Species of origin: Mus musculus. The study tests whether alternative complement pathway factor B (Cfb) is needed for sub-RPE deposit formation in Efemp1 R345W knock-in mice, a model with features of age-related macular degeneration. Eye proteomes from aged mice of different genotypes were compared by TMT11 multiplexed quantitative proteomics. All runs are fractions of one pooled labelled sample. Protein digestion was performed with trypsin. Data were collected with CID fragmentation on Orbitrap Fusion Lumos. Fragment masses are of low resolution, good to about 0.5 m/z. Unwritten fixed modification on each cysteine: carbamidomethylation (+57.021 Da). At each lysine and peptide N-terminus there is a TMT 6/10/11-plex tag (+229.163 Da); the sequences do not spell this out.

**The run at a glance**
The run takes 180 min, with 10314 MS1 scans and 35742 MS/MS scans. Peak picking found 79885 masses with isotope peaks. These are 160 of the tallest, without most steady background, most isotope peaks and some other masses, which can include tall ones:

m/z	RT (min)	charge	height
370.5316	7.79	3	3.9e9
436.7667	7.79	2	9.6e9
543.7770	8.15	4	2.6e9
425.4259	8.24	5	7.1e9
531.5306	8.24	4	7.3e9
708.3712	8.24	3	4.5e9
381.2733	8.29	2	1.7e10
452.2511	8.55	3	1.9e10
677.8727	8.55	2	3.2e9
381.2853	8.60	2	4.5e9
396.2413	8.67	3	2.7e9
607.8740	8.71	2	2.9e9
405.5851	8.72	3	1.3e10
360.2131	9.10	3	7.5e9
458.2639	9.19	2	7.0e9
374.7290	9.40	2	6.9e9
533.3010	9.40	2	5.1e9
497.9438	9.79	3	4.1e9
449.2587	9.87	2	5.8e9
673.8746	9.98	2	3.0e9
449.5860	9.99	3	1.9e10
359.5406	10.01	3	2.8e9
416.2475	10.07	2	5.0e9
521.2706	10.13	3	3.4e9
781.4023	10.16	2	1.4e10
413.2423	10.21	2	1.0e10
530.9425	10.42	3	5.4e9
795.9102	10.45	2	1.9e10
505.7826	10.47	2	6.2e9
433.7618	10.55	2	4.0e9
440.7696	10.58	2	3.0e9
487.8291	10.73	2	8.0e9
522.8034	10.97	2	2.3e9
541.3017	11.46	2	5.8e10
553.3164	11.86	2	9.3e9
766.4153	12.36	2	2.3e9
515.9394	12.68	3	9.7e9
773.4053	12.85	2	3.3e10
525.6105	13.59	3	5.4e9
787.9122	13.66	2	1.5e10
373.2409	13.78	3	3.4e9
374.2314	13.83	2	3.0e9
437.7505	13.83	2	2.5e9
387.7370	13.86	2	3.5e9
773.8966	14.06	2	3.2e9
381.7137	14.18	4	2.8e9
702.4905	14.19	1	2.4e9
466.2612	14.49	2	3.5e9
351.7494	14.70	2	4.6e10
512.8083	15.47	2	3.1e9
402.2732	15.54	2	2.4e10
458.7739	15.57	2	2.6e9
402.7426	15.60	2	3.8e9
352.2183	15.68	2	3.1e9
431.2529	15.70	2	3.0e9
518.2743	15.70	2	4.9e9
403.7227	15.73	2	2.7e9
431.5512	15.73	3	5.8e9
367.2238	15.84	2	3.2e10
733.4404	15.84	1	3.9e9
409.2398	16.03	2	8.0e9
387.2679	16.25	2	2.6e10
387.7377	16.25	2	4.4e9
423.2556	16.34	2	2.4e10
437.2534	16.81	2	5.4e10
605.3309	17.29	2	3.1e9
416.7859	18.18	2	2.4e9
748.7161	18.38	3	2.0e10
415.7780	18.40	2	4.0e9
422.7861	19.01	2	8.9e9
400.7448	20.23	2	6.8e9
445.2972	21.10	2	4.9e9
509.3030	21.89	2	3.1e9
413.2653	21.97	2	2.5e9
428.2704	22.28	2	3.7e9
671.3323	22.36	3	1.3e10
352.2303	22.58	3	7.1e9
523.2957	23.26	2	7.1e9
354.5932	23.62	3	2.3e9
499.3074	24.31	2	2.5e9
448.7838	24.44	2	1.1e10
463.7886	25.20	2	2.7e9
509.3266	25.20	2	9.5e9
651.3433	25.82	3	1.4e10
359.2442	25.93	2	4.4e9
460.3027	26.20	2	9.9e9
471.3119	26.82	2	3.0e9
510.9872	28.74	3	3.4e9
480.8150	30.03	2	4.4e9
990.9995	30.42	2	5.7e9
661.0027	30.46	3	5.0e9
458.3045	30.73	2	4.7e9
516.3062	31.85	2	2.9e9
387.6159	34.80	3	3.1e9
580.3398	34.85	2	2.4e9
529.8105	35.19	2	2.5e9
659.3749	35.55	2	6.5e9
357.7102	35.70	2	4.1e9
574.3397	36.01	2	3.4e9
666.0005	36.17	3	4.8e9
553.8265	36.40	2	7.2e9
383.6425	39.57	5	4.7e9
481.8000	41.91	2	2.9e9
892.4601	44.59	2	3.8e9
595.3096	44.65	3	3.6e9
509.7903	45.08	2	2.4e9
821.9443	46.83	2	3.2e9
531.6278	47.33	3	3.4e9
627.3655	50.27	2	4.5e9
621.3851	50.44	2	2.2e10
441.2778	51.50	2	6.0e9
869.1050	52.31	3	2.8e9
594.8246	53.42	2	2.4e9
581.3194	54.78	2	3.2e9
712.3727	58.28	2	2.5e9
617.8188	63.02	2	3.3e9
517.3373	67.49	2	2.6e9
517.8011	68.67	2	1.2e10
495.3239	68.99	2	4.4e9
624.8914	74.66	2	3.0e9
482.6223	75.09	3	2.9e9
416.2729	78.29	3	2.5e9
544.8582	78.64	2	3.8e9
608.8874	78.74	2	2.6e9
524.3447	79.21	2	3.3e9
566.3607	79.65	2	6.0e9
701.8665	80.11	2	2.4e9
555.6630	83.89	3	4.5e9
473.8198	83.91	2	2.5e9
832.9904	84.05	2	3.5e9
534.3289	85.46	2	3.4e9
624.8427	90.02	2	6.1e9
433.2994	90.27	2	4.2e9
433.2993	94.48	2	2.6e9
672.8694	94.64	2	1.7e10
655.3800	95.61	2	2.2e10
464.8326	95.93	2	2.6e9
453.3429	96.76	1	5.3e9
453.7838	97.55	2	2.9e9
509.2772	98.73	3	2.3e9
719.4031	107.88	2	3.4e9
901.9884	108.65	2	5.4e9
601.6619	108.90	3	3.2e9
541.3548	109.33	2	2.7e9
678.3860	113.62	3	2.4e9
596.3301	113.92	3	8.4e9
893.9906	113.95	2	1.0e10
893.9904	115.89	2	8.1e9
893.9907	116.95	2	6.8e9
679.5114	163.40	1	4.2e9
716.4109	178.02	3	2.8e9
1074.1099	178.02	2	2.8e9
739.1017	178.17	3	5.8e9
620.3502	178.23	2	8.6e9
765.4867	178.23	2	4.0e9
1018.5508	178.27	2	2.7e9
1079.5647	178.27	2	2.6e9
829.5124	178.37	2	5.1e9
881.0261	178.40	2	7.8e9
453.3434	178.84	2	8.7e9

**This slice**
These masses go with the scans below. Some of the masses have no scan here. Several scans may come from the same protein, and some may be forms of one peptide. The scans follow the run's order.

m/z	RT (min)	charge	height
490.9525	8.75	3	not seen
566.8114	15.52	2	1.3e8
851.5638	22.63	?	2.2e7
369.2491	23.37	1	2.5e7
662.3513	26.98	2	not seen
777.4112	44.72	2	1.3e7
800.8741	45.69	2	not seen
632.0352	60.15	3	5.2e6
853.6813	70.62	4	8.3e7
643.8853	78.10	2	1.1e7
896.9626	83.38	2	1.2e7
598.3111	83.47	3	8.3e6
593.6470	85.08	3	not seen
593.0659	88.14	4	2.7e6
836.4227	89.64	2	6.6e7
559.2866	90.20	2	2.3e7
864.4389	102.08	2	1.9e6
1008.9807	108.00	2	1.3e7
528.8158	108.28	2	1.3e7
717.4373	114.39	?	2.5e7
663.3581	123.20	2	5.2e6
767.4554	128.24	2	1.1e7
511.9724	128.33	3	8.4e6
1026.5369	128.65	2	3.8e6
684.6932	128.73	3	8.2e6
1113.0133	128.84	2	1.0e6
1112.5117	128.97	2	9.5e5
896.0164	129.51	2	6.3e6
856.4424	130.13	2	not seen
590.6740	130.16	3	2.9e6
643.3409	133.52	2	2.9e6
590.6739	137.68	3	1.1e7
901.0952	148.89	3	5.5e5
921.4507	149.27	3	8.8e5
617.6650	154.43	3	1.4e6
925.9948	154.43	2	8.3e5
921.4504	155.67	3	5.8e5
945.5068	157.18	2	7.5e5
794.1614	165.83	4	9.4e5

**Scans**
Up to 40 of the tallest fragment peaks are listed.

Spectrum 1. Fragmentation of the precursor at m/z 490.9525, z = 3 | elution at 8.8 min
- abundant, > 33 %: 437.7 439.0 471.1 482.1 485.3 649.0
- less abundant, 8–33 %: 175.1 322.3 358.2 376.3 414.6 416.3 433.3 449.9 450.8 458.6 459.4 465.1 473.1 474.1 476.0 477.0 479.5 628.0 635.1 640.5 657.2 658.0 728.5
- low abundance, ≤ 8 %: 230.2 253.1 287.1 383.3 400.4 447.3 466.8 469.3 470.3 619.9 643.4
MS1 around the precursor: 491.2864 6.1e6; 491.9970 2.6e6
Call: RQEAIAQNRR, 90%
From: Pre-mRNA-processing-splicing factor 8 (Prpf8, Q99PV0)
Identified fragments: b9++ = 649.0 | precursor-H2O+++ = 485.3 | y7++ or b5++ = 414.6 | y8++ = 479.5 | y1 = 175.1 | b6++ = 449.9 | b3++ = 322.3 | y4++ = 287.1 | b3 = 643.4 | y8-H2O++ = 470.3

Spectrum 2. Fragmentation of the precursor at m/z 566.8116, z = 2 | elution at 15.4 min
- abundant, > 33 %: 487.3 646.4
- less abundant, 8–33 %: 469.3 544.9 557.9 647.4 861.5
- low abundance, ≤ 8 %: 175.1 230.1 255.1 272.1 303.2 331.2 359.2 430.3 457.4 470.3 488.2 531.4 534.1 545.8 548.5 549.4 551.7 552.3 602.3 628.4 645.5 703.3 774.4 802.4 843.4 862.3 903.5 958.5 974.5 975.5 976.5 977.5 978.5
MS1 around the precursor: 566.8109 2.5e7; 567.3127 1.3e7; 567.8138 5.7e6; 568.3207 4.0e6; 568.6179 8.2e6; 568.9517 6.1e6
Call: TVTDQSPR, 99%
From: Cartilage intermediate layer protein 2 (Cilp2, D3Z7H8)
Identified fragments: b4 = 646.4 | y4 = 487.3 | precursor-H2O++ = 557.9 | b6 = 861.5 | y4-H2O = 469.3 | b4 13C = 647.4 | y4 13C = 488.2 | y7 = 802.4 | b5 = 774.4 | y2-NH3 = 255.1 | b1 = 331.2 | b3 = 531.4 | b4-H2O = 628.4 | y6 = 703.3 | b2 = 430.3 | y2 = 272.1 | b6-H2O = 843.4 | y5 = 602.3 | a1 = 303.2 | b6 13C = 862.3 | y3 = 359.2 | y1 = 175.1 | b7 = 958.5

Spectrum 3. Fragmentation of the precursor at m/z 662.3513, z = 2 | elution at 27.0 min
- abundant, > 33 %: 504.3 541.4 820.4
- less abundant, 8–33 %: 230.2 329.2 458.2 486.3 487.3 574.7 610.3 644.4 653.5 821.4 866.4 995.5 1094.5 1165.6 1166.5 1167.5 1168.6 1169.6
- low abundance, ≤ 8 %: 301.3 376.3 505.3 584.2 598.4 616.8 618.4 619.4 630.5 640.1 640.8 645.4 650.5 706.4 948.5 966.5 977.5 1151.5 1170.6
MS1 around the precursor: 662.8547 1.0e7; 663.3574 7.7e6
Call: VECSDQK, 99%
From: Tripartite motif-containing protein 72 (Trim72, Q1XH17)
Identified fragments: b5 = 820.4 | y2 = 504.3 | precursor-H2O++ = 653.5 | y6 = 995.5 | b2 = 458.2 | y5 = 866.4 | b1 = 329.2 | y2-NH3 = 487.3 | y2-H2O = 486.3 | b5 13C = 821.4 | b3 = 618.4 | y4 = 706.4 | y1 = 376.3 | b6 = 948.5 | y3 = 619.4 | y2 13C = 505.3 | a1 = 301.3 | y6-H2O = 977.5

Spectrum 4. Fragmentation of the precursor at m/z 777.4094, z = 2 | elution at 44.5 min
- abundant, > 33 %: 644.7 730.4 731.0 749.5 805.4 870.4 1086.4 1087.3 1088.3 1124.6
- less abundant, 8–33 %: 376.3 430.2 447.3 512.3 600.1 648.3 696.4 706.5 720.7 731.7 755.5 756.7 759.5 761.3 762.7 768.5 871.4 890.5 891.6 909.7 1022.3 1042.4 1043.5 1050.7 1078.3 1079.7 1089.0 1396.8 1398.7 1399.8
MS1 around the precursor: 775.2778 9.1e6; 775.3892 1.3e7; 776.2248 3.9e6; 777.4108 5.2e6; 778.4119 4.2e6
Call: AEPYDTSQGK, 90%
From: Serine/threonine-protein kinase tousled-like 2 (Tlk2, O55047)
Identified fragments: y5 = 749.5 | y8 = 1124.6 | b5 = 805.4 | b2 = 430.2 | precursor-H2O++ = 768.5 | y4 = 648.3 | y1 = 376.3

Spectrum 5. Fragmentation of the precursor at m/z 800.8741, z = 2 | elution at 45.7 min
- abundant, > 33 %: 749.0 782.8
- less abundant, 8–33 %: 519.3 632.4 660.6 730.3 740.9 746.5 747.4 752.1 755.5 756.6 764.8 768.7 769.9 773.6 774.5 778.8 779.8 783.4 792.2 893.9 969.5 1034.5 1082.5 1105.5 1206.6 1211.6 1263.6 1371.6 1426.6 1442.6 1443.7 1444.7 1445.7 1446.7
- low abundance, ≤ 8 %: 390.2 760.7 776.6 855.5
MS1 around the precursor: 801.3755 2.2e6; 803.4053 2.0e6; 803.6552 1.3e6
Call: CELNCQATGYR, 99%
From: Thrombospondin type-1 domain-containing protein 4 (Thsd4, Q3UTY6)
Identified fragments: precursor-H2O++ = 792.2 | y9 = 1082.5 | b2 = 519.3 | b7 = 1105.5 | y8 = 969.5 | y10 = 1211.6 | b4 = 746.5 | b3 = 632.4 | b6 = 1034.5 | b10 = 1426.6 | b8 = 1206.6 | b9 = 1263.6 | y7 = 855.5 | b1 = 390.2

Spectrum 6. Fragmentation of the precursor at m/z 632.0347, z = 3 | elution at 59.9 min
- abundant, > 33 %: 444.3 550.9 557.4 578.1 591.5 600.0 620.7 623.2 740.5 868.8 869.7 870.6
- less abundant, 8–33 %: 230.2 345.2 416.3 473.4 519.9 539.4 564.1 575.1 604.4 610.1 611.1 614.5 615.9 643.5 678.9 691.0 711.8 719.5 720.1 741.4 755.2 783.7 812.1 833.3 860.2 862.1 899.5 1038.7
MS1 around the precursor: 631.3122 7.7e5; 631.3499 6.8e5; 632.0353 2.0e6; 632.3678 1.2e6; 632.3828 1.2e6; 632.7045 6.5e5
Call: no peptide assigned

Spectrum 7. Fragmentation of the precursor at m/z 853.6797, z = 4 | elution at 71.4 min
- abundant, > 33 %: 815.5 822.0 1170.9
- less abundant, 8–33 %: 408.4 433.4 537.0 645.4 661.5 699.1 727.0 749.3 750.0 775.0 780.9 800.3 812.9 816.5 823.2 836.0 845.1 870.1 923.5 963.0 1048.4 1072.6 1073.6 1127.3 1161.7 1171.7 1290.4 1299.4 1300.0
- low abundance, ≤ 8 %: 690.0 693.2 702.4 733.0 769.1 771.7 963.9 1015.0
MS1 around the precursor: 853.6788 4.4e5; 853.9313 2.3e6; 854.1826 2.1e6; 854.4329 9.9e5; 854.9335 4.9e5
Call: unidentified

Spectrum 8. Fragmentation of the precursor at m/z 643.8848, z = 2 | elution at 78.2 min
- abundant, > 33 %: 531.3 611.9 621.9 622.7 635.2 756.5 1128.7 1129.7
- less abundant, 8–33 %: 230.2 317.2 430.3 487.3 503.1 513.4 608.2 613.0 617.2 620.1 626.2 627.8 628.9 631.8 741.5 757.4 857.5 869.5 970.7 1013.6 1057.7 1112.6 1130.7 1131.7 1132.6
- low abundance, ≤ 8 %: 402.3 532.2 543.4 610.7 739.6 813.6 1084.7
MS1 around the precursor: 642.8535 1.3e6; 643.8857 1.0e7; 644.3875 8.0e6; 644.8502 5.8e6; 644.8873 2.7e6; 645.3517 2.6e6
Call: SLTPIQSGVR, 99%
From: Collagen alpha-1(VII) chain (Col7a1, Q63870)
Identified fragments: precursor-H2O++ = 635.2 | b3 = 531.3 | y7 = 756.5 | y8 = 857.5 | b2 = 430.3 | y9 = 970.7 | b5 = 741.5 | b6 = 869.5 | y7 13C = 757.4 | b9 = 1112.6 | b1 = 317.2 | b8 = 1013.6 | b3-H2O = 513.4 | y7-NH3 = 739.6 | a9 = 1084.7 | a2 = 402.3 | b3 13C = 532.2

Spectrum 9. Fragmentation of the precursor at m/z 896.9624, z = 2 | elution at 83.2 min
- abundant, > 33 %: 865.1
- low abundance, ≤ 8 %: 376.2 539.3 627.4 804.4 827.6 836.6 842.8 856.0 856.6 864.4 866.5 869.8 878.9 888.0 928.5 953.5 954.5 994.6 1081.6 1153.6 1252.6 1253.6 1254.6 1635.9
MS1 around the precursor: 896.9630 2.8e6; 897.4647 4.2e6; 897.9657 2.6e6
Call: TFSM(ox)SEPQTYK, 99%
From: Sodium/potassium-transporting ATPase subunit beta-3 (Atp1b3, P97370)
Identified fragments: precursor-H2O++ = 888.0 | b6 = 928.5 | b9 = 1254.6 | y1 = 376.2 | y2 = 539.3 | b8 = 1153.6

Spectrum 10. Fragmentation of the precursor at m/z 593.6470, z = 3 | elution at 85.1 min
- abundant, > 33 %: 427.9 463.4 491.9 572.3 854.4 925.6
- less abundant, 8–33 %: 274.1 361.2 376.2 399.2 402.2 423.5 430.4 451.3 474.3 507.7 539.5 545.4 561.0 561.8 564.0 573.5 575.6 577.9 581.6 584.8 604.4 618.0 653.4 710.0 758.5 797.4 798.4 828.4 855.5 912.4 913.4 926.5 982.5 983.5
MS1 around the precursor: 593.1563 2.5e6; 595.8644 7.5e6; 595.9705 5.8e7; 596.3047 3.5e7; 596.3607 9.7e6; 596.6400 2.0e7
Call: GDP(ox)GPQGPP(ox)GLALGER, 70% or something unlisted, 30%
From: Collagen alpha-1(VII) chain (Col7a1, Q63870), if the peptide is right
Identified fragments: y9++ = 463.4 | b7++ = 427.9 | b4 = 572.3 | y10++ = 491.9 | b7 = 854.4 | y9 = 925.6 | b4 13C = 573.5 | b12++ = 653.4 | b6 = 797.4 | b13++ = 710.0 | y10 = 982.5 | b2 = 402.2 | y8 = 828.4 | y3 = 361.2 | y5 = 545.4 | b7 13C = 855.5 | y9 13C = 926.5 | y12++ = 604.4 | b6 13C = 798.4 | y4 = 474.3 | y10 13C = 983.5 | b11++ = 618.0

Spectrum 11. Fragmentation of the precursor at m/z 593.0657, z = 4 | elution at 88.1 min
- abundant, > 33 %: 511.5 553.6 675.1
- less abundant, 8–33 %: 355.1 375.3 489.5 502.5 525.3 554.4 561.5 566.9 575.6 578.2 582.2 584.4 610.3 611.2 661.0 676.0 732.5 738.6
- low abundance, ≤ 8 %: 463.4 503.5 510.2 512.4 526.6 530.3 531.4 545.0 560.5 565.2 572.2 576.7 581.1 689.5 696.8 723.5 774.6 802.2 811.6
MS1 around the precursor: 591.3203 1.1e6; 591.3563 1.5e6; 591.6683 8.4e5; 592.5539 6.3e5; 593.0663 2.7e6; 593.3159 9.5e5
Call: RSFEVEEIEPPNSTPPRR, 99%
From: Septin-9 (Septin9, Q80UG5)
Identified fragments: b9++ = 675.1 | y9++ = 511.5 | b7++ = 553.6 | y10++ = 575.6 | y4 = 525.3 | b6++ = 489.5 | y10-H2O++ = 566.9 | b8++ = 610.3 | b17+++ or b4-NH3 = 732.5 | b4++ = 375.3 | y12++ = 696.8 | b10++ = 723.5

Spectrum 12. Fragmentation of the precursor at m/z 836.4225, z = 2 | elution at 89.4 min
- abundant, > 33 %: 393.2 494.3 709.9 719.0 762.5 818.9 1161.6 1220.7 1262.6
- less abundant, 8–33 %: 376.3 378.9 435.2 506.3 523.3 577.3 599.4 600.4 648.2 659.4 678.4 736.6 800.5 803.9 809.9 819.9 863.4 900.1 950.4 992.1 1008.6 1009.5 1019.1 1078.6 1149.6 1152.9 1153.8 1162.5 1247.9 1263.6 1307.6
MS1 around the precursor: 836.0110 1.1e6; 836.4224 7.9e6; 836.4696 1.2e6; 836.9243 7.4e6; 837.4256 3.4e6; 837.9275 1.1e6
Call: unidentified

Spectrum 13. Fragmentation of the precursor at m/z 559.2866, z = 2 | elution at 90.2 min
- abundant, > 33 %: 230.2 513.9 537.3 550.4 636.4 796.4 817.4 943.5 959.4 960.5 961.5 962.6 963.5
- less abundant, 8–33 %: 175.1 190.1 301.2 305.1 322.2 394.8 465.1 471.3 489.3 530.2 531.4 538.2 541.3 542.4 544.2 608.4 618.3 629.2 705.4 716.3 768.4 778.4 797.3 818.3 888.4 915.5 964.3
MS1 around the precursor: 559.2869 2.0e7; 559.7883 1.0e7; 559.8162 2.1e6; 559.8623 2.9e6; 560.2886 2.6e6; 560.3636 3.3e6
Call: ATSFCFR, 99%
From: Ryanodine receptor 1 (Ryr1, E9PZQ0)
Identified fragments: b5 = 796.4 | y6 = 817.4 | b4 = 636.4 | precursor-H2O++ = 550.4 | b6 = 943.5 | b3 = 489.3 | y2-NH3 = 305.1 | b1 = 301.2 | y3-NH3 = 465.1 | y5 = 716.3 | a5 = 768.4 | b5 13C = 797.3 | y4 = 629.2 | y2 = 322.2 | a4 = 608.4 | b3-H2O = 471.3 | a6 = 915.5 | y1 = 175.1 | b4-H2O = 618.3 | y6 13C = 818.3 | b5-H2O = 778.4

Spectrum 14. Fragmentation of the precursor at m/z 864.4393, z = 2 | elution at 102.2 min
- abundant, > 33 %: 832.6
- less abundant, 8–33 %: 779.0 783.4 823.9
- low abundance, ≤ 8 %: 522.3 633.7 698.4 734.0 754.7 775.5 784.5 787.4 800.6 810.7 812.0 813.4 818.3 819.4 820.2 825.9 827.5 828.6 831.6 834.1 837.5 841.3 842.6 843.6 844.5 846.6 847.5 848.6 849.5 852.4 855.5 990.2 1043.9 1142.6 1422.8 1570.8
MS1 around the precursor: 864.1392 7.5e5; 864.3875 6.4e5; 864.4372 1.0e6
Call: YEGGGTM(ox)FTYK, 60% or something unlisted, 40%
From: Thrombospondin type-1 domain-containing protein 4 (Thsd4, Q3UTY6), if the peptide is right
Identified fragments: precursor-H2O++ = 855.5 | y4 = 787.4

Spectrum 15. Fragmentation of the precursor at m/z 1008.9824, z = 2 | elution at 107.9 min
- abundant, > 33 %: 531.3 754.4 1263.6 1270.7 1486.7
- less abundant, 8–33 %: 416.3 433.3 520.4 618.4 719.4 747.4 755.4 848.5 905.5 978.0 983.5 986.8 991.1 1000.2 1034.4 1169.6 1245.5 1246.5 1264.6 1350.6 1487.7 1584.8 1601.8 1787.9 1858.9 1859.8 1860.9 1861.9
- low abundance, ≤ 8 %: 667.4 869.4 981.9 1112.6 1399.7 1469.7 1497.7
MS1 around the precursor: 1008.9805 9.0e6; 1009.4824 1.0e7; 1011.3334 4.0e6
Call: WDSETGENDSFSGK, 99%
From: WD repeat-containing protein 1 (Wdr1, O88342)
Identified fragments: b9 = 1263.6 | y5 = 754.4 | y12 = 1486.7 | b2 = 531.3 | y10 = 1270.7 | y9 = 1169.6 | b4 = 747.4 | y7 = 983.5 | b7 = 1034.4 | precursor-H2O++ = 1000.2 | y13 = 1601.8 | y12 13C = 1487.7 | b9 13C = 1264.6 | b5 = 848.5 | y3 = 520.4 | y5 13C = 755.4 | b1 = 416.3 | a4 = 719.4 | b6 = 905.5 | b12 or y13-NH3 = 1584.8 | b9-NH3 = 1246.5 | b9-H2O = 1245.5 | b3 = 618.4 | y2 = 433.3 | b10 = 1350.6 | y4 = 667.4 | b11 = 1497.7 | y11 = 1399.7 | y6 = 869.4 | y8 = 1112.6

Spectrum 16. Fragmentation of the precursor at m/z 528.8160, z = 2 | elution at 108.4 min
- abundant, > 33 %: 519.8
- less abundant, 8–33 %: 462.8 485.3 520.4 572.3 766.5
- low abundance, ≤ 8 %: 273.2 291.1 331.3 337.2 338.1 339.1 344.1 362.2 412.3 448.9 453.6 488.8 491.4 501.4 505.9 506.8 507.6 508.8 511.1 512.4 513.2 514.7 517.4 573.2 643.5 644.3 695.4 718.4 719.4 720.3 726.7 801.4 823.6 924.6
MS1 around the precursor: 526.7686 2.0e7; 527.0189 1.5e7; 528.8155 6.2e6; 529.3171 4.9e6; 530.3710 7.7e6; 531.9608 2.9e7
Call: GVVPLAGTN, 99%
From: Fructose-bisphosphate aldolase A (Aldoa, P05064)
Identified fragments: precursor-H2O++ = 519.8 | b3 = 485.3 | b6 = 766.5 | y6 = 572.3 | b5 = 695.4 | b8 = 924.6 | y4 = 362.2 | b7 = 823.6 | y3 = 291.1 | y6 13C = 573.2

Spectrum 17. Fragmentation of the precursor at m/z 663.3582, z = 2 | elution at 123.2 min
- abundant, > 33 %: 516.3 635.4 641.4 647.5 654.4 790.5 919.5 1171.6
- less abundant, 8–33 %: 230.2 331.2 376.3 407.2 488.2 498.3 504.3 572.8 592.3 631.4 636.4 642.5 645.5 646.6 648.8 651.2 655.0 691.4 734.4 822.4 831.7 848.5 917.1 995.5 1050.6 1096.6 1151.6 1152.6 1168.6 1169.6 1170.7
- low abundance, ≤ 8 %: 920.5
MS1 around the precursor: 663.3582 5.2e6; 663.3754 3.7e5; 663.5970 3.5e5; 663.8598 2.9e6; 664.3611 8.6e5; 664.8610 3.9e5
Call: TFNVVEMTR, 99%
From: Epiglycanin (Muc21, D9N008)
Identified fragments: b6 = 919.5 | y5 = 635.4 | precursor-H2O++ = 654.4 | b5 = 790.5 | y3 = 407.2 | y8 = 995.5 | b4 = 691.4 | b3 = 592.3 | b8 = 1151.6 | b7 = 1050.6 | y7 = 848.5 | b8 13C = 1152.6 | b1 = 331.2 | y6 = 734.4 | y8++ = 498.3 | y5 13C = 636.4 | b6 13C = 920.5

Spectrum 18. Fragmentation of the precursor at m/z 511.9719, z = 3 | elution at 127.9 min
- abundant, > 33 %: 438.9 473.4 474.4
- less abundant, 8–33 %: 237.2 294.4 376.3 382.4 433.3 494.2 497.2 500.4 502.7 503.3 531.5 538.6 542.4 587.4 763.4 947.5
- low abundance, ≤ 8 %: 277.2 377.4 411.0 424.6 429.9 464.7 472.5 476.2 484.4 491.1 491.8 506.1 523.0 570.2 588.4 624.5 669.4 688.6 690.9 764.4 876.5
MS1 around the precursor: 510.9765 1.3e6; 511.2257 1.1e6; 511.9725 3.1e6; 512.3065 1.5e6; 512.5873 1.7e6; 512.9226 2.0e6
Call: YELQLANPK, 99%
From: Pre-mRNA-processing-splicing factor 8 (Prpf8, Q99PV0)
Identified fragments: b6++ = 474.4 | b5++ = 438.9 | y2 = 473.4 | b4 = 763.4 | a2 = 494.2 | y3 = 587.4 | y2++ = 237.2 | y3++ = 294.4 | y1 = 376.3 | b4++ = 382.4 | b7++ = 531.5 | b6 = 947.5 | b4 13C = 764.4 | y3 13C = 588.4 | b5 = 876.5 | b5-H2O++ = 429.9

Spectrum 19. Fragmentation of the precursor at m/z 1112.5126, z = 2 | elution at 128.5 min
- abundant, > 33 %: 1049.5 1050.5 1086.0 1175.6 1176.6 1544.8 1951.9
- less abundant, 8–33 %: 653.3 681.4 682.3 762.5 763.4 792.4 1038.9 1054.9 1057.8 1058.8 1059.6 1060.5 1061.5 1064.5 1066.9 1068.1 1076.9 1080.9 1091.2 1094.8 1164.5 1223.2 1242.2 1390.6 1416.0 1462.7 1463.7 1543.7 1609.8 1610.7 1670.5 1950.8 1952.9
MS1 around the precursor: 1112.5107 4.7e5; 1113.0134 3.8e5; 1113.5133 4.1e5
Call: SFGCPGPQDTGEFPEDVR, 90%
From: G-protein-signaling modulator 2 (Gpsm2, Q8VDU0)
Identified fragments: y9 = 1049.5 | b9 = 1175.6 | b9 13C = 1176.6 | y14 = 1543.7 | b4 = 681.4 | b16 = 1950.8 | a4 = 653.3 | y6 = 762.5 | b13 = 1609.8 | b12 = 1462.7 | b4 13C = 682.3 | y10 = 1164.5 | b8 = 1060.5

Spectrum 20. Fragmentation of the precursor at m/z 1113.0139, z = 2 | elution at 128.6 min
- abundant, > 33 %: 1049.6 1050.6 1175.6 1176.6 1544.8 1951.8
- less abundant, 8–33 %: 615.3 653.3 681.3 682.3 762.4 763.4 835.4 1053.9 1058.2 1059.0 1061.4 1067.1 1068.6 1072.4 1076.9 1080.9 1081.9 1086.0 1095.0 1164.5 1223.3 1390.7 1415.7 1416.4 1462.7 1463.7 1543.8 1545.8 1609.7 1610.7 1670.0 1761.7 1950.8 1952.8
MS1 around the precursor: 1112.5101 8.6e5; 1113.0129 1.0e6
Call: SFGCPGPQDTGEFPEDVR selected as M+1, 65% or SFGCPGPQ(deam)DTGEFPEDVR, 25%
From: G-protein-signaling modulator 2 (Gpsm2, Q8VDU0)
Identified fragments (best match): y9 = 1049.6 | b9 = 1175.6 | y14 = 1543.8 | b4 = 681.3 | b16 = 1950.8 | a4 = 653.3 | y6 = 762.4 | b12 = 1462.7 | b13 = 1609.7 | b4 13C = 682.3 | y5 = 615.3 | y6 13C = 763.4 | b6 = 835.4 | y10 = 1164.5

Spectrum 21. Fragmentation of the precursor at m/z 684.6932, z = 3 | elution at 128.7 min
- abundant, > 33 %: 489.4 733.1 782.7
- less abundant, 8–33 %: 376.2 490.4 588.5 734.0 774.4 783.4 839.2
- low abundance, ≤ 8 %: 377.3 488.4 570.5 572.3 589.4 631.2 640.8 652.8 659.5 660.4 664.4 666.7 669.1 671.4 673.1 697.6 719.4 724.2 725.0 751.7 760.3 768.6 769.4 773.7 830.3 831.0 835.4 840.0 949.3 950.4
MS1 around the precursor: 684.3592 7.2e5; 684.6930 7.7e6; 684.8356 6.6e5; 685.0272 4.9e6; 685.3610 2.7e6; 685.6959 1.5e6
Call: NVEFDDSQDNAVLK, 99%
From: Carbonic anhydrase 2 (Ca2, P00920)
Identified fragments: b11++ = 733.1 | b12++ = 782.7 | y2 = 489.4 | y3 = 588.5 | y1 = 376.2 | b13++ = 839.2 | y2 13C = 490.4 | y3 13C = 589.4 | b3 = 572.3 | y1 13C = 377.3 | y4 = 659.5 | b6 = 949.3 | b4 = 719.4 | y3-H2O = 570.5 | b6 13C = 950.4

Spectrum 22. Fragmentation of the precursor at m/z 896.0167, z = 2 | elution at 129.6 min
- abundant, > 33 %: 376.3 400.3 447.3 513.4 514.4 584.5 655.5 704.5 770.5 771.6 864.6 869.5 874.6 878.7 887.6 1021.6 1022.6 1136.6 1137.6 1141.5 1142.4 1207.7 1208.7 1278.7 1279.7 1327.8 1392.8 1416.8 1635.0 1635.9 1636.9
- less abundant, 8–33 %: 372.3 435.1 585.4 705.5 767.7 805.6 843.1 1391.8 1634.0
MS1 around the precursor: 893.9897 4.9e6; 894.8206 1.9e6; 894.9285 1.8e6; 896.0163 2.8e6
Call: GILAADESTGSIAK, 99%
From: Fructose-bisphosphate aldolase A (Aldoa, P05064)
Identified fragments: b6 = 770.5 | y8 = 1021.6 | b3 = 513.4 | b2 = 400.3 | b4 = 584.5 | y10 = 1207.7 | y2 = 447.3 | y9 = 1136.6 | y11 = 1278.7 | y1 = 376.3 | b5 = 655.5 | y5 = 704.5 | a2 = 372.3 | y12 = 1391.8 | y6 = 805.6

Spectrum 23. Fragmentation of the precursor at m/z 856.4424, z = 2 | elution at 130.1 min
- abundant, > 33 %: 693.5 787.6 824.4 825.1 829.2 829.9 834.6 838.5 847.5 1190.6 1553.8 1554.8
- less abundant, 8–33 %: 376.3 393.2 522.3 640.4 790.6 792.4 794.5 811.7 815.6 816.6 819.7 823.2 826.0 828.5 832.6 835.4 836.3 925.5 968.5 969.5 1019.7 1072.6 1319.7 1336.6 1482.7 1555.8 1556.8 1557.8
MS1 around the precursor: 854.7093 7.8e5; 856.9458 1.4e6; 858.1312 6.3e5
Call: YEGGGTMFTYK, 99%
From: Thrombospondin type-1 domain-containing protein 4 (Thsd4, Q3UTY6)
Identified fragments: y9 = 1190.6 | y4 = 787.6 | precursor-H2O++ = 847.5 | b5 = 693.5 | y10 = 1319.7 | b2 = 522.3 | b6 = 794.5 | y3 = 640.4 | y6 = 1019.7 | b7 = 925.5 | b8 = 1072.6 | y1 = 376.3 | b10 = 1336.6 | b1 = 393.2

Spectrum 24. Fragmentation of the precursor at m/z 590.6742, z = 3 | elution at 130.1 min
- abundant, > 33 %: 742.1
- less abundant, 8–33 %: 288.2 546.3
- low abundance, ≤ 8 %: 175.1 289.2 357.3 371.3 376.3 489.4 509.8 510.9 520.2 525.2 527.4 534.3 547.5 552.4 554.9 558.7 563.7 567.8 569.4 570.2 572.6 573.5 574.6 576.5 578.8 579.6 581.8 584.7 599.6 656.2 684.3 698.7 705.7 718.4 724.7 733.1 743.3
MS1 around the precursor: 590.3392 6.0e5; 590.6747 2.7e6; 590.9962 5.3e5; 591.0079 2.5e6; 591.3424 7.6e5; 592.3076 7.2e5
Call: RLLENPSSALGDIR, 99%
From: Cartilage intermediate layer protein 2 (Cilp2, D3Z7H8)
Identified fragments: b12++ = 742.1 | y2 = 288.2 | b10++ = 656.2 | b9++ = 599.6 | b8++ = 563.7

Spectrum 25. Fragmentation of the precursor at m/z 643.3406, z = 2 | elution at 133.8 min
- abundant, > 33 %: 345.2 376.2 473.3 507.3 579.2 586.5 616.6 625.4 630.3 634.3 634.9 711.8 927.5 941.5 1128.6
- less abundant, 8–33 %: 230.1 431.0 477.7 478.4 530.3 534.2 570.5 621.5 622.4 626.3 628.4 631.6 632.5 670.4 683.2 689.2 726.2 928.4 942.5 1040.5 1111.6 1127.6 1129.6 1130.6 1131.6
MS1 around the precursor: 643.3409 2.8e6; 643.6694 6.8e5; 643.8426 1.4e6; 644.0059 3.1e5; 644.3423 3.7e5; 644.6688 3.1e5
Call: DSFFSNIAR, 99%
From: TBC1 domain family member 5 (Tbc1d5, Q80XQ2)
Identified fragments: y4 = 473.3 | precursor-H2O++ = 634.3 | b6 = 927.5 | y8 = 941.5 | b3 = 579.2 | b1 = 345.2 | b8 = 1111.6 | b7 = 1040.5 | y8 13C = 942.5 | b6 13C = 928.4

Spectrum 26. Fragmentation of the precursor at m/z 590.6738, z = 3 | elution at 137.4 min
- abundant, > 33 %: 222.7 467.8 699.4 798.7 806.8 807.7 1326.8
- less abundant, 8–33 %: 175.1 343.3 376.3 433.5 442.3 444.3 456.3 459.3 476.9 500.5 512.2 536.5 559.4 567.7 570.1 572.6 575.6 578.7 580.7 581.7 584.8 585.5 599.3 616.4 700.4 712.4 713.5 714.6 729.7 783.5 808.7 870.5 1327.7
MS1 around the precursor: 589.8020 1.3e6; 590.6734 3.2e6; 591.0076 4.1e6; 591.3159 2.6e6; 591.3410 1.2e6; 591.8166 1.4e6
Call: LLENPSSALGDIRR, 99%
From: Cartilage intermediate layer protein 2 (Cilp2, D3Z7H8)
Identified fragments: b13++ = 798.7 | b4 = 699.4 | y3++ = 222.7 | b11 = 1326.8 | y13++ = 714.6 | y10++ = 536.5 | y3 = 444.3 | b4 13C = 700.4 | b2 = 456.3 | y5 = 616.4 | b11 13C = 1327.7 | y5-NH3 = 599.3 | b1 = 343.3 | b8-H2O++ = 512.2 | b7-H2O++ or y13+++ = 476.9 | y8-NH3 = 870.5 | y4 = 559.4 | y1 = 175.1 | b6++ = 442.3 | b3 = 585.5 | y7-NH3 = 783.5

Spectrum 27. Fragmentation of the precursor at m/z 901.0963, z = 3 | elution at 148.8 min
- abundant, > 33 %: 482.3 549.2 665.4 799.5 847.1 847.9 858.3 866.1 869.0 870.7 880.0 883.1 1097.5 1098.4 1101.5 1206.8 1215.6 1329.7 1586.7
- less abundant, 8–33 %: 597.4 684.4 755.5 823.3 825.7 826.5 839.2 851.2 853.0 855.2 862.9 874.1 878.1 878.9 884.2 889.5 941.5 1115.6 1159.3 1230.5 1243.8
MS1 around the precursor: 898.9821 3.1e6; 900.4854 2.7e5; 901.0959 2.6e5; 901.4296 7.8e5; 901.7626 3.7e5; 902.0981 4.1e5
Call: AALAQAADCEVEQW(ox)NSDDPIPR, 70% or something unlisted, 30%
From: Glyoxylate reductase/hydroxypyruvate reductase (Grhpr, Q91Z53), if the peptide is right
Identified fragments: y4 = 482.3 | b11 = 1329.7 | b20++ = 1215.6 | b20-H2O++ = 1206.8 | b13 = 1586.7 | b11++ = 665.4 | b9 or b18-H2O++ = 1101.5 | y7 = 799.5 | y9 = 1115.6 | y5 = 597.4 | b6 = 755.5 | b7 = 826.5 | y10 = 1243.8 | b19++ = 1159.3 | b8 = 941.5 | b10 = 1230.5 | b5 = 684.4

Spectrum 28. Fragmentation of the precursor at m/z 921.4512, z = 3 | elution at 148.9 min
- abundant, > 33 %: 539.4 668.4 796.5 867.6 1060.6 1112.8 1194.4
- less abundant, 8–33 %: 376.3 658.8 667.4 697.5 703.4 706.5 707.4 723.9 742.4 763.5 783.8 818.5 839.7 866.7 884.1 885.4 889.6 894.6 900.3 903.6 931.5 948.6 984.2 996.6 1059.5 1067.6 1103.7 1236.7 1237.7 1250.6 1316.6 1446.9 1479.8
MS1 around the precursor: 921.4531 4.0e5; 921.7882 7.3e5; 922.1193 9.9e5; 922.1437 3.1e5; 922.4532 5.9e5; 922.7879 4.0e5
Call: TATSLDLEW(kyn)DNSEAEAQEYK, 90%
From: Tenascin-R (Tnr, Q8BYI9)
Identified fragments: b18++ = 1112.8 | y5 = 867.6 | y2 = 539.4 | b8 = 1060.6 | y3 = 668.4 | y4 = 796.5 | b19++ = 1194.4 | a7 = 903.6 | b13-H2O++ = 839.7 | y1 = 376.3 | b14++ = 884.1 | b7 = 931.5 | y6 = 996.6 | b16++ = 984.2 | b12++ = 783.8 | y7 = 1067.6 | b6 = 818.5 | b9 = 1250.6 | b15++ = 948.6 | b18-H2O++ = 1103.7 | b5 = 703.4 | b11 = 1479.8

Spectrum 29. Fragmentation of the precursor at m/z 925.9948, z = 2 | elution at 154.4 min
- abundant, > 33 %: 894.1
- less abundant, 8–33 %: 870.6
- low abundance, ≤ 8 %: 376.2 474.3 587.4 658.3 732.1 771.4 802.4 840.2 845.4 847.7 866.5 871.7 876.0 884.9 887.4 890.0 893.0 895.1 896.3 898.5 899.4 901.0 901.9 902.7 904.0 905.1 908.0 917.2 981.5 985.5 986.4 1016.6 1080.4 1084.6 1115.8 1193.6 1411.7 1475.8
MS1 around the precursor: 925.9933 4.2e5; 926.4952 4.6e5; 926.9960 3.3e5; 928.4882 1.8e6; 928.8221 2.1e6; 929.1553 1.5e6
Call: DELALVDVM(ox)EDK, 99%
From: L-lactate dehydrogenase A chain (Ldha, P06151)
Identified fragments: b6 = 870.6 | b7 = 985.5 | y5 = 866.5 | y1 = 376.2 | b11 = 1475.8 | b5 = 771.4 | b4 = 658.3 | b8 = 1084.6 | y6 = 981.5 | y7 = 1080.4 | y8 = 1193.6 | b7 13C = 986.4 | b3 = 587.4 | b6 13C = 871.7

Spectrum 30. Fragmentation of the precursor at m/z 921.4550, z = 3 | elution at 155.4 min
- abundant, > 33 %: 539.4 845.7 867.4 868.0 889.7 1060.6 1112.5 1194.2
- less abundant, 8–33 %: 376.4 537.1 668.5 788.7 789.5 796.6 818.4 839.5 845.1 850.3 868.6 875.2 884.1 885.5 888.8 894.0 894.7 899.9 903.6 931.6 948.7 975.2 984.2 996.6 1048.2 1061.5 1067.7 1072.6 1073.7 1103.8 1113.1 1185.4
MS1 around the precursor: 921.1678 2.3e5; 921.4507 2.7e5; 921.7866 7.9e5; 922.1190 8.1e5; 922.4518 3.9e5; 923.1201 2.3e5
The same precursor as scan 28, but 6 min later. The peaks in common include that scan's b19++, y1, y2, y3, y4, y5, y6 and y7.
Call: TATSLDLEW(kyn)DNSEAEAQEYK, 80% or something unlisted, 20%
From: Tenascin-R (Tnr, Q8BYI9), if the peptide is right
Identified fragments: y5 = 867.4 | b19++ = 1194.2 | b18++ = 1112.5 | y2 = 539.4 | b8 = 1060.6 | a7 = 903.6 | y4 = 796.6 | y3 = 668.5 | b16++ = 984.2 | y1 = 376.4 | b6 = 818.4 | y7 = 1067.7 | y6 = 996.6 | b16-H2O++ = 975.2 | b7 = 931.6 | b14-H2O++ = 875.2 | b18-H2O++ = 1103.8 | b14++ = 884.1 | b17++ = 1048.2 | b15++ = 948.7 | b8 13C = 1061.5 | b13-H2O++ = 839.5

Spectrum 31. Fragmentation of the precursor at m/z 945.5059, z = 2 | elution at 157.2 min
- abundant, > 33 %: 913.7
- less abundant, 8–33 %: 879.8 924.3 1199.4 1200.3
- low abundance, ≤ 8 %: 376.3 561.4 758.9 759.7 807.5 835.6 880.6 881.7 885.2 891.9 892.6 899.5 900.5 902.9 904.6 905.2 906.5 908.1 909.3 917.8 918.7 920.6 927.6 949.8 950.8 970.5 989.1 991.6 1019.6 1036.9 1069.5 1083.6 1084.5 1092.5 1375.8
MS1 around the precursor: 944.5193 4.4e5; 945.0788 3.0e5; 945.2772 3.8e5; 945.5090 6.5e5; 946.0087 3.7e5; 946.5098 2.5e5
Call: EGVYELATFQM(ox)K, 80% or something unlisted, 20%
From: Protein NipSnap homolog 3B (Nipsnap3b, Q9CQE1), if the peptide is right
Identified fragments: b5 = 807.5 | y6 = 970.5 | b8 = 1092.5 | b7 = 991.6 | y5 = 899.5 | b6 = 920.6 | y1 = 376.3 | y7 = 1083.6 | y9 = 1375.8 | y7 13C = 1084.5

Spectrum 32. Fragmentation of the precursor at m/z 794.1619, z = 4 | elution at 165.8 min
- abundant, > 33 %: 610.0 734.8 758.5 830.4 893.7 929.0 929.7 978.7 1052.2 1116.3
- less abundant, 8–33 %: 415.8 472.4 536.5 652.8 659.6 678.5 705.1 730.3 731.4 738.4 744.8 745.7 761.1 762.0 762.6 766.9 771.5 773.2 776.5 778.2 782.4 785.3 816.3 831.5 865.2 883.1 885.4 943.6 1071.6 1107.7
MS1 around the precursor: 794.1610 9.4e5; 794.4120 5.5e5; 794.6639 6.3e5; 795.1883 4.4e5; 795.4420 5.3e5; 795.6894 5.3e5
Call: EDEQVIQFVAGEEDLKPQHSNFR, 90%
From: Programmed cell death 1 ligand 1 (Cd274, Q9EP73)
Identified fragments: y13++ = 893.7 | y14++ = 929.0 | y16++ = 1052.2 | b8++ = 610.0 | b5 = 830.4 | y15++ = 978.7 | y17++ = 1116.3 | b4 = 731.4 | b6++ = 472.4 | y7 = 885.4 | b6 = 943.6 | b7 = 1071.6 | y12++ = 865.2 | b5 13C = 831.5 | b7++ = 536.5 | y18+++ = 782.4 | y15+++ = 652.8 | y9++ = 678.5

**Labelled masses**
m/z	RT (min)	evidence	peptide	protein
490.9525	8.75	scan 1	RQEAIAQNRR	Prpf8
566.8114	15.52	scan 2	TVTDQSPR	Cilp2
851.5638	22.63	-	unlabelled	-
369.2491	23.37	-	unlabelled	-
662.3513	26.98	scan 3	VECSDQK	Trim72
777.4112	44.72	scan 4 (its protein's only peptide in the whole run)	AEPYDTSQGK	Tlk2 (rests on one peptide)
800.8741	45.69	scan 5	CELNCQATGYR	Thsd4
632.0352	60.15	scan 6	unlabelled	-
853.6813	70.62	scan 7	unlabelled	-
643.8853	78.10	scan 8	SLTPIQSGVR	Col7a1
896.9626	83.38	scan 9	TFSM(ox)SEPQTYK	Atp1b3
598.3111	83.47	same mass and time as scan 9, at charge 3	TFSM(ox)SEPQTYK	Atp1b3
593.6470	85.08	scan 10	GDP(ox)GPQGPP(ox)GLALGER (uncertain)	Col7a1, if the peptide is right
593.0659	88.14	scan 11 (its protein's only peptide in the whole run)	RSFEVEEIEPPNSTPPRR	Septin9 (rests on one peptide)
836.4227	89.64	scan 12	unlabelled	-
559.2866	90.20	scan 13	ATSFCFR	Ryr1
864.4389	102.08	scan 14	YEGGGTM(ox)FTYK (uncertain)	Thsd4, if the peptide is right
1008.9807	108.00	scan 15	WDSETGENDSFSGK	Wdr1
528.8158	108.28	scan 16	GVVPLAGTN	Aldoa
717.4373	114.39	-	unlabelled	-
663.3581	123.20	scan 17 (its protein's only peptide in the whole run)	TFNVVEMTR	Muc21 (rests on one peptide)
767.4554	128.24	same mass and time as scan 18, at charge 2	YELQLANPK	Prpf8
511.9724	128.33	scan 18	YELQLANPK	Prpf8
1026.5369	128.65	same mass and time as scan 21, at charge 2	NVEFDDSQDNAVLK	Ca2
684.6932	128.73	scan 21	NVEFDDSQDNAVLK	Ca2
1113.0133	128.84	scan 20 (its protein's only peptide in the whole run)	SFGCPGPQDTGEFPEDVR selected as M+1 (uncertain)	Gpsm2 (rests on one peptide)
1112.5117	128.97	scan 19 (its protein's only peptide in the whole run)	SFGCPGPQDTGEFPEDVR	Gpsm2 (rests on one peptide)
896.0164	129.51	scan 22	GILAADESTGSIAK	Aldoa
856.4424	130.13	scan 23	YEGGGTMFTYK	Thsd4
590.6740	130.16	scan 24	RLLENPSSALGDIR	Cilp2
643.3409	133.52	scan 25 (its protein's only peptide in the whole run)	DSFFSNIAR	Tbc1d5 (rests on one peptide)
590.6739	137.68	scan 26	LLENPSSALGDIRR	Cilp2
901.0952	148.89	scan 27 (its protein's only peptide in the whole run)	AALAQAADCEVEQW(ox)NSDDPIPR (uncertain)	Grhpr, if the peptide is right (rests on one peptide)
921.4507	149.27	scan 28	TATSLDLEW(kyn)DNSEAEAQEYK	Tnr
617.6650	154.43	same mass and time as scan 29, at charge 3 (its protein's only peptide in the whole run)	DELALVDVM(ox)EDK	Ldha (rests on one peptide)
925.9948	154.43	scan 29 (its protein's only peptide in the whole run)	DELALVDVM(ox)EDK	Ldha (rests on one peptide)
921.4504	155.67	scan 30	TATSLDLEW(kyn)DNSEAEAQEYK (uncertain)	Tnr, if the peptide is right
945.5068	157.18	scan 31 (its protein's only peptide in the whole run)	EGVYELATFQM(ox)K (uncertain)	Nipsnap3b, if the peptide is right (rests on one peptide)
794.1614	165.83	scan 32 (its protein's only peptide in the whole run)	EDEQVIQFVAGEEDLKPQHSNFR	Cd274 (rests on one peptide)

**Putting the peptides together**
- Scans 1 and 18: 2 peptides of Pre-mRNA-processing-splicing factor 8 (Prpf8, Q99PV0). These scans cover residues 1393-1402 and 2294-2302 of its 2335 residues.
- Scans 2, 24 and 26: 3 peptides of Cartilage intermediate layer protein 2 (Cilp2, D3Z7H8). These scans cover residues 1069-1076 and 1122-1136 of its 1162 residues.
- Scans 5 and 23: 2 peptides of Thrombospondin type-1 domain-containing protein 4 (Thsd4, Q3UTY6). These scans cover residues 345-355 and 475-485 of its 1018 residues. Scan 14 may belong here too.
- Scans 16 and 22: 2 peptides of Fructose-bisphosphate aldolase A (Aldoa, P05064). These scans cover residues 29-42 and 112-120 of its 364 residues.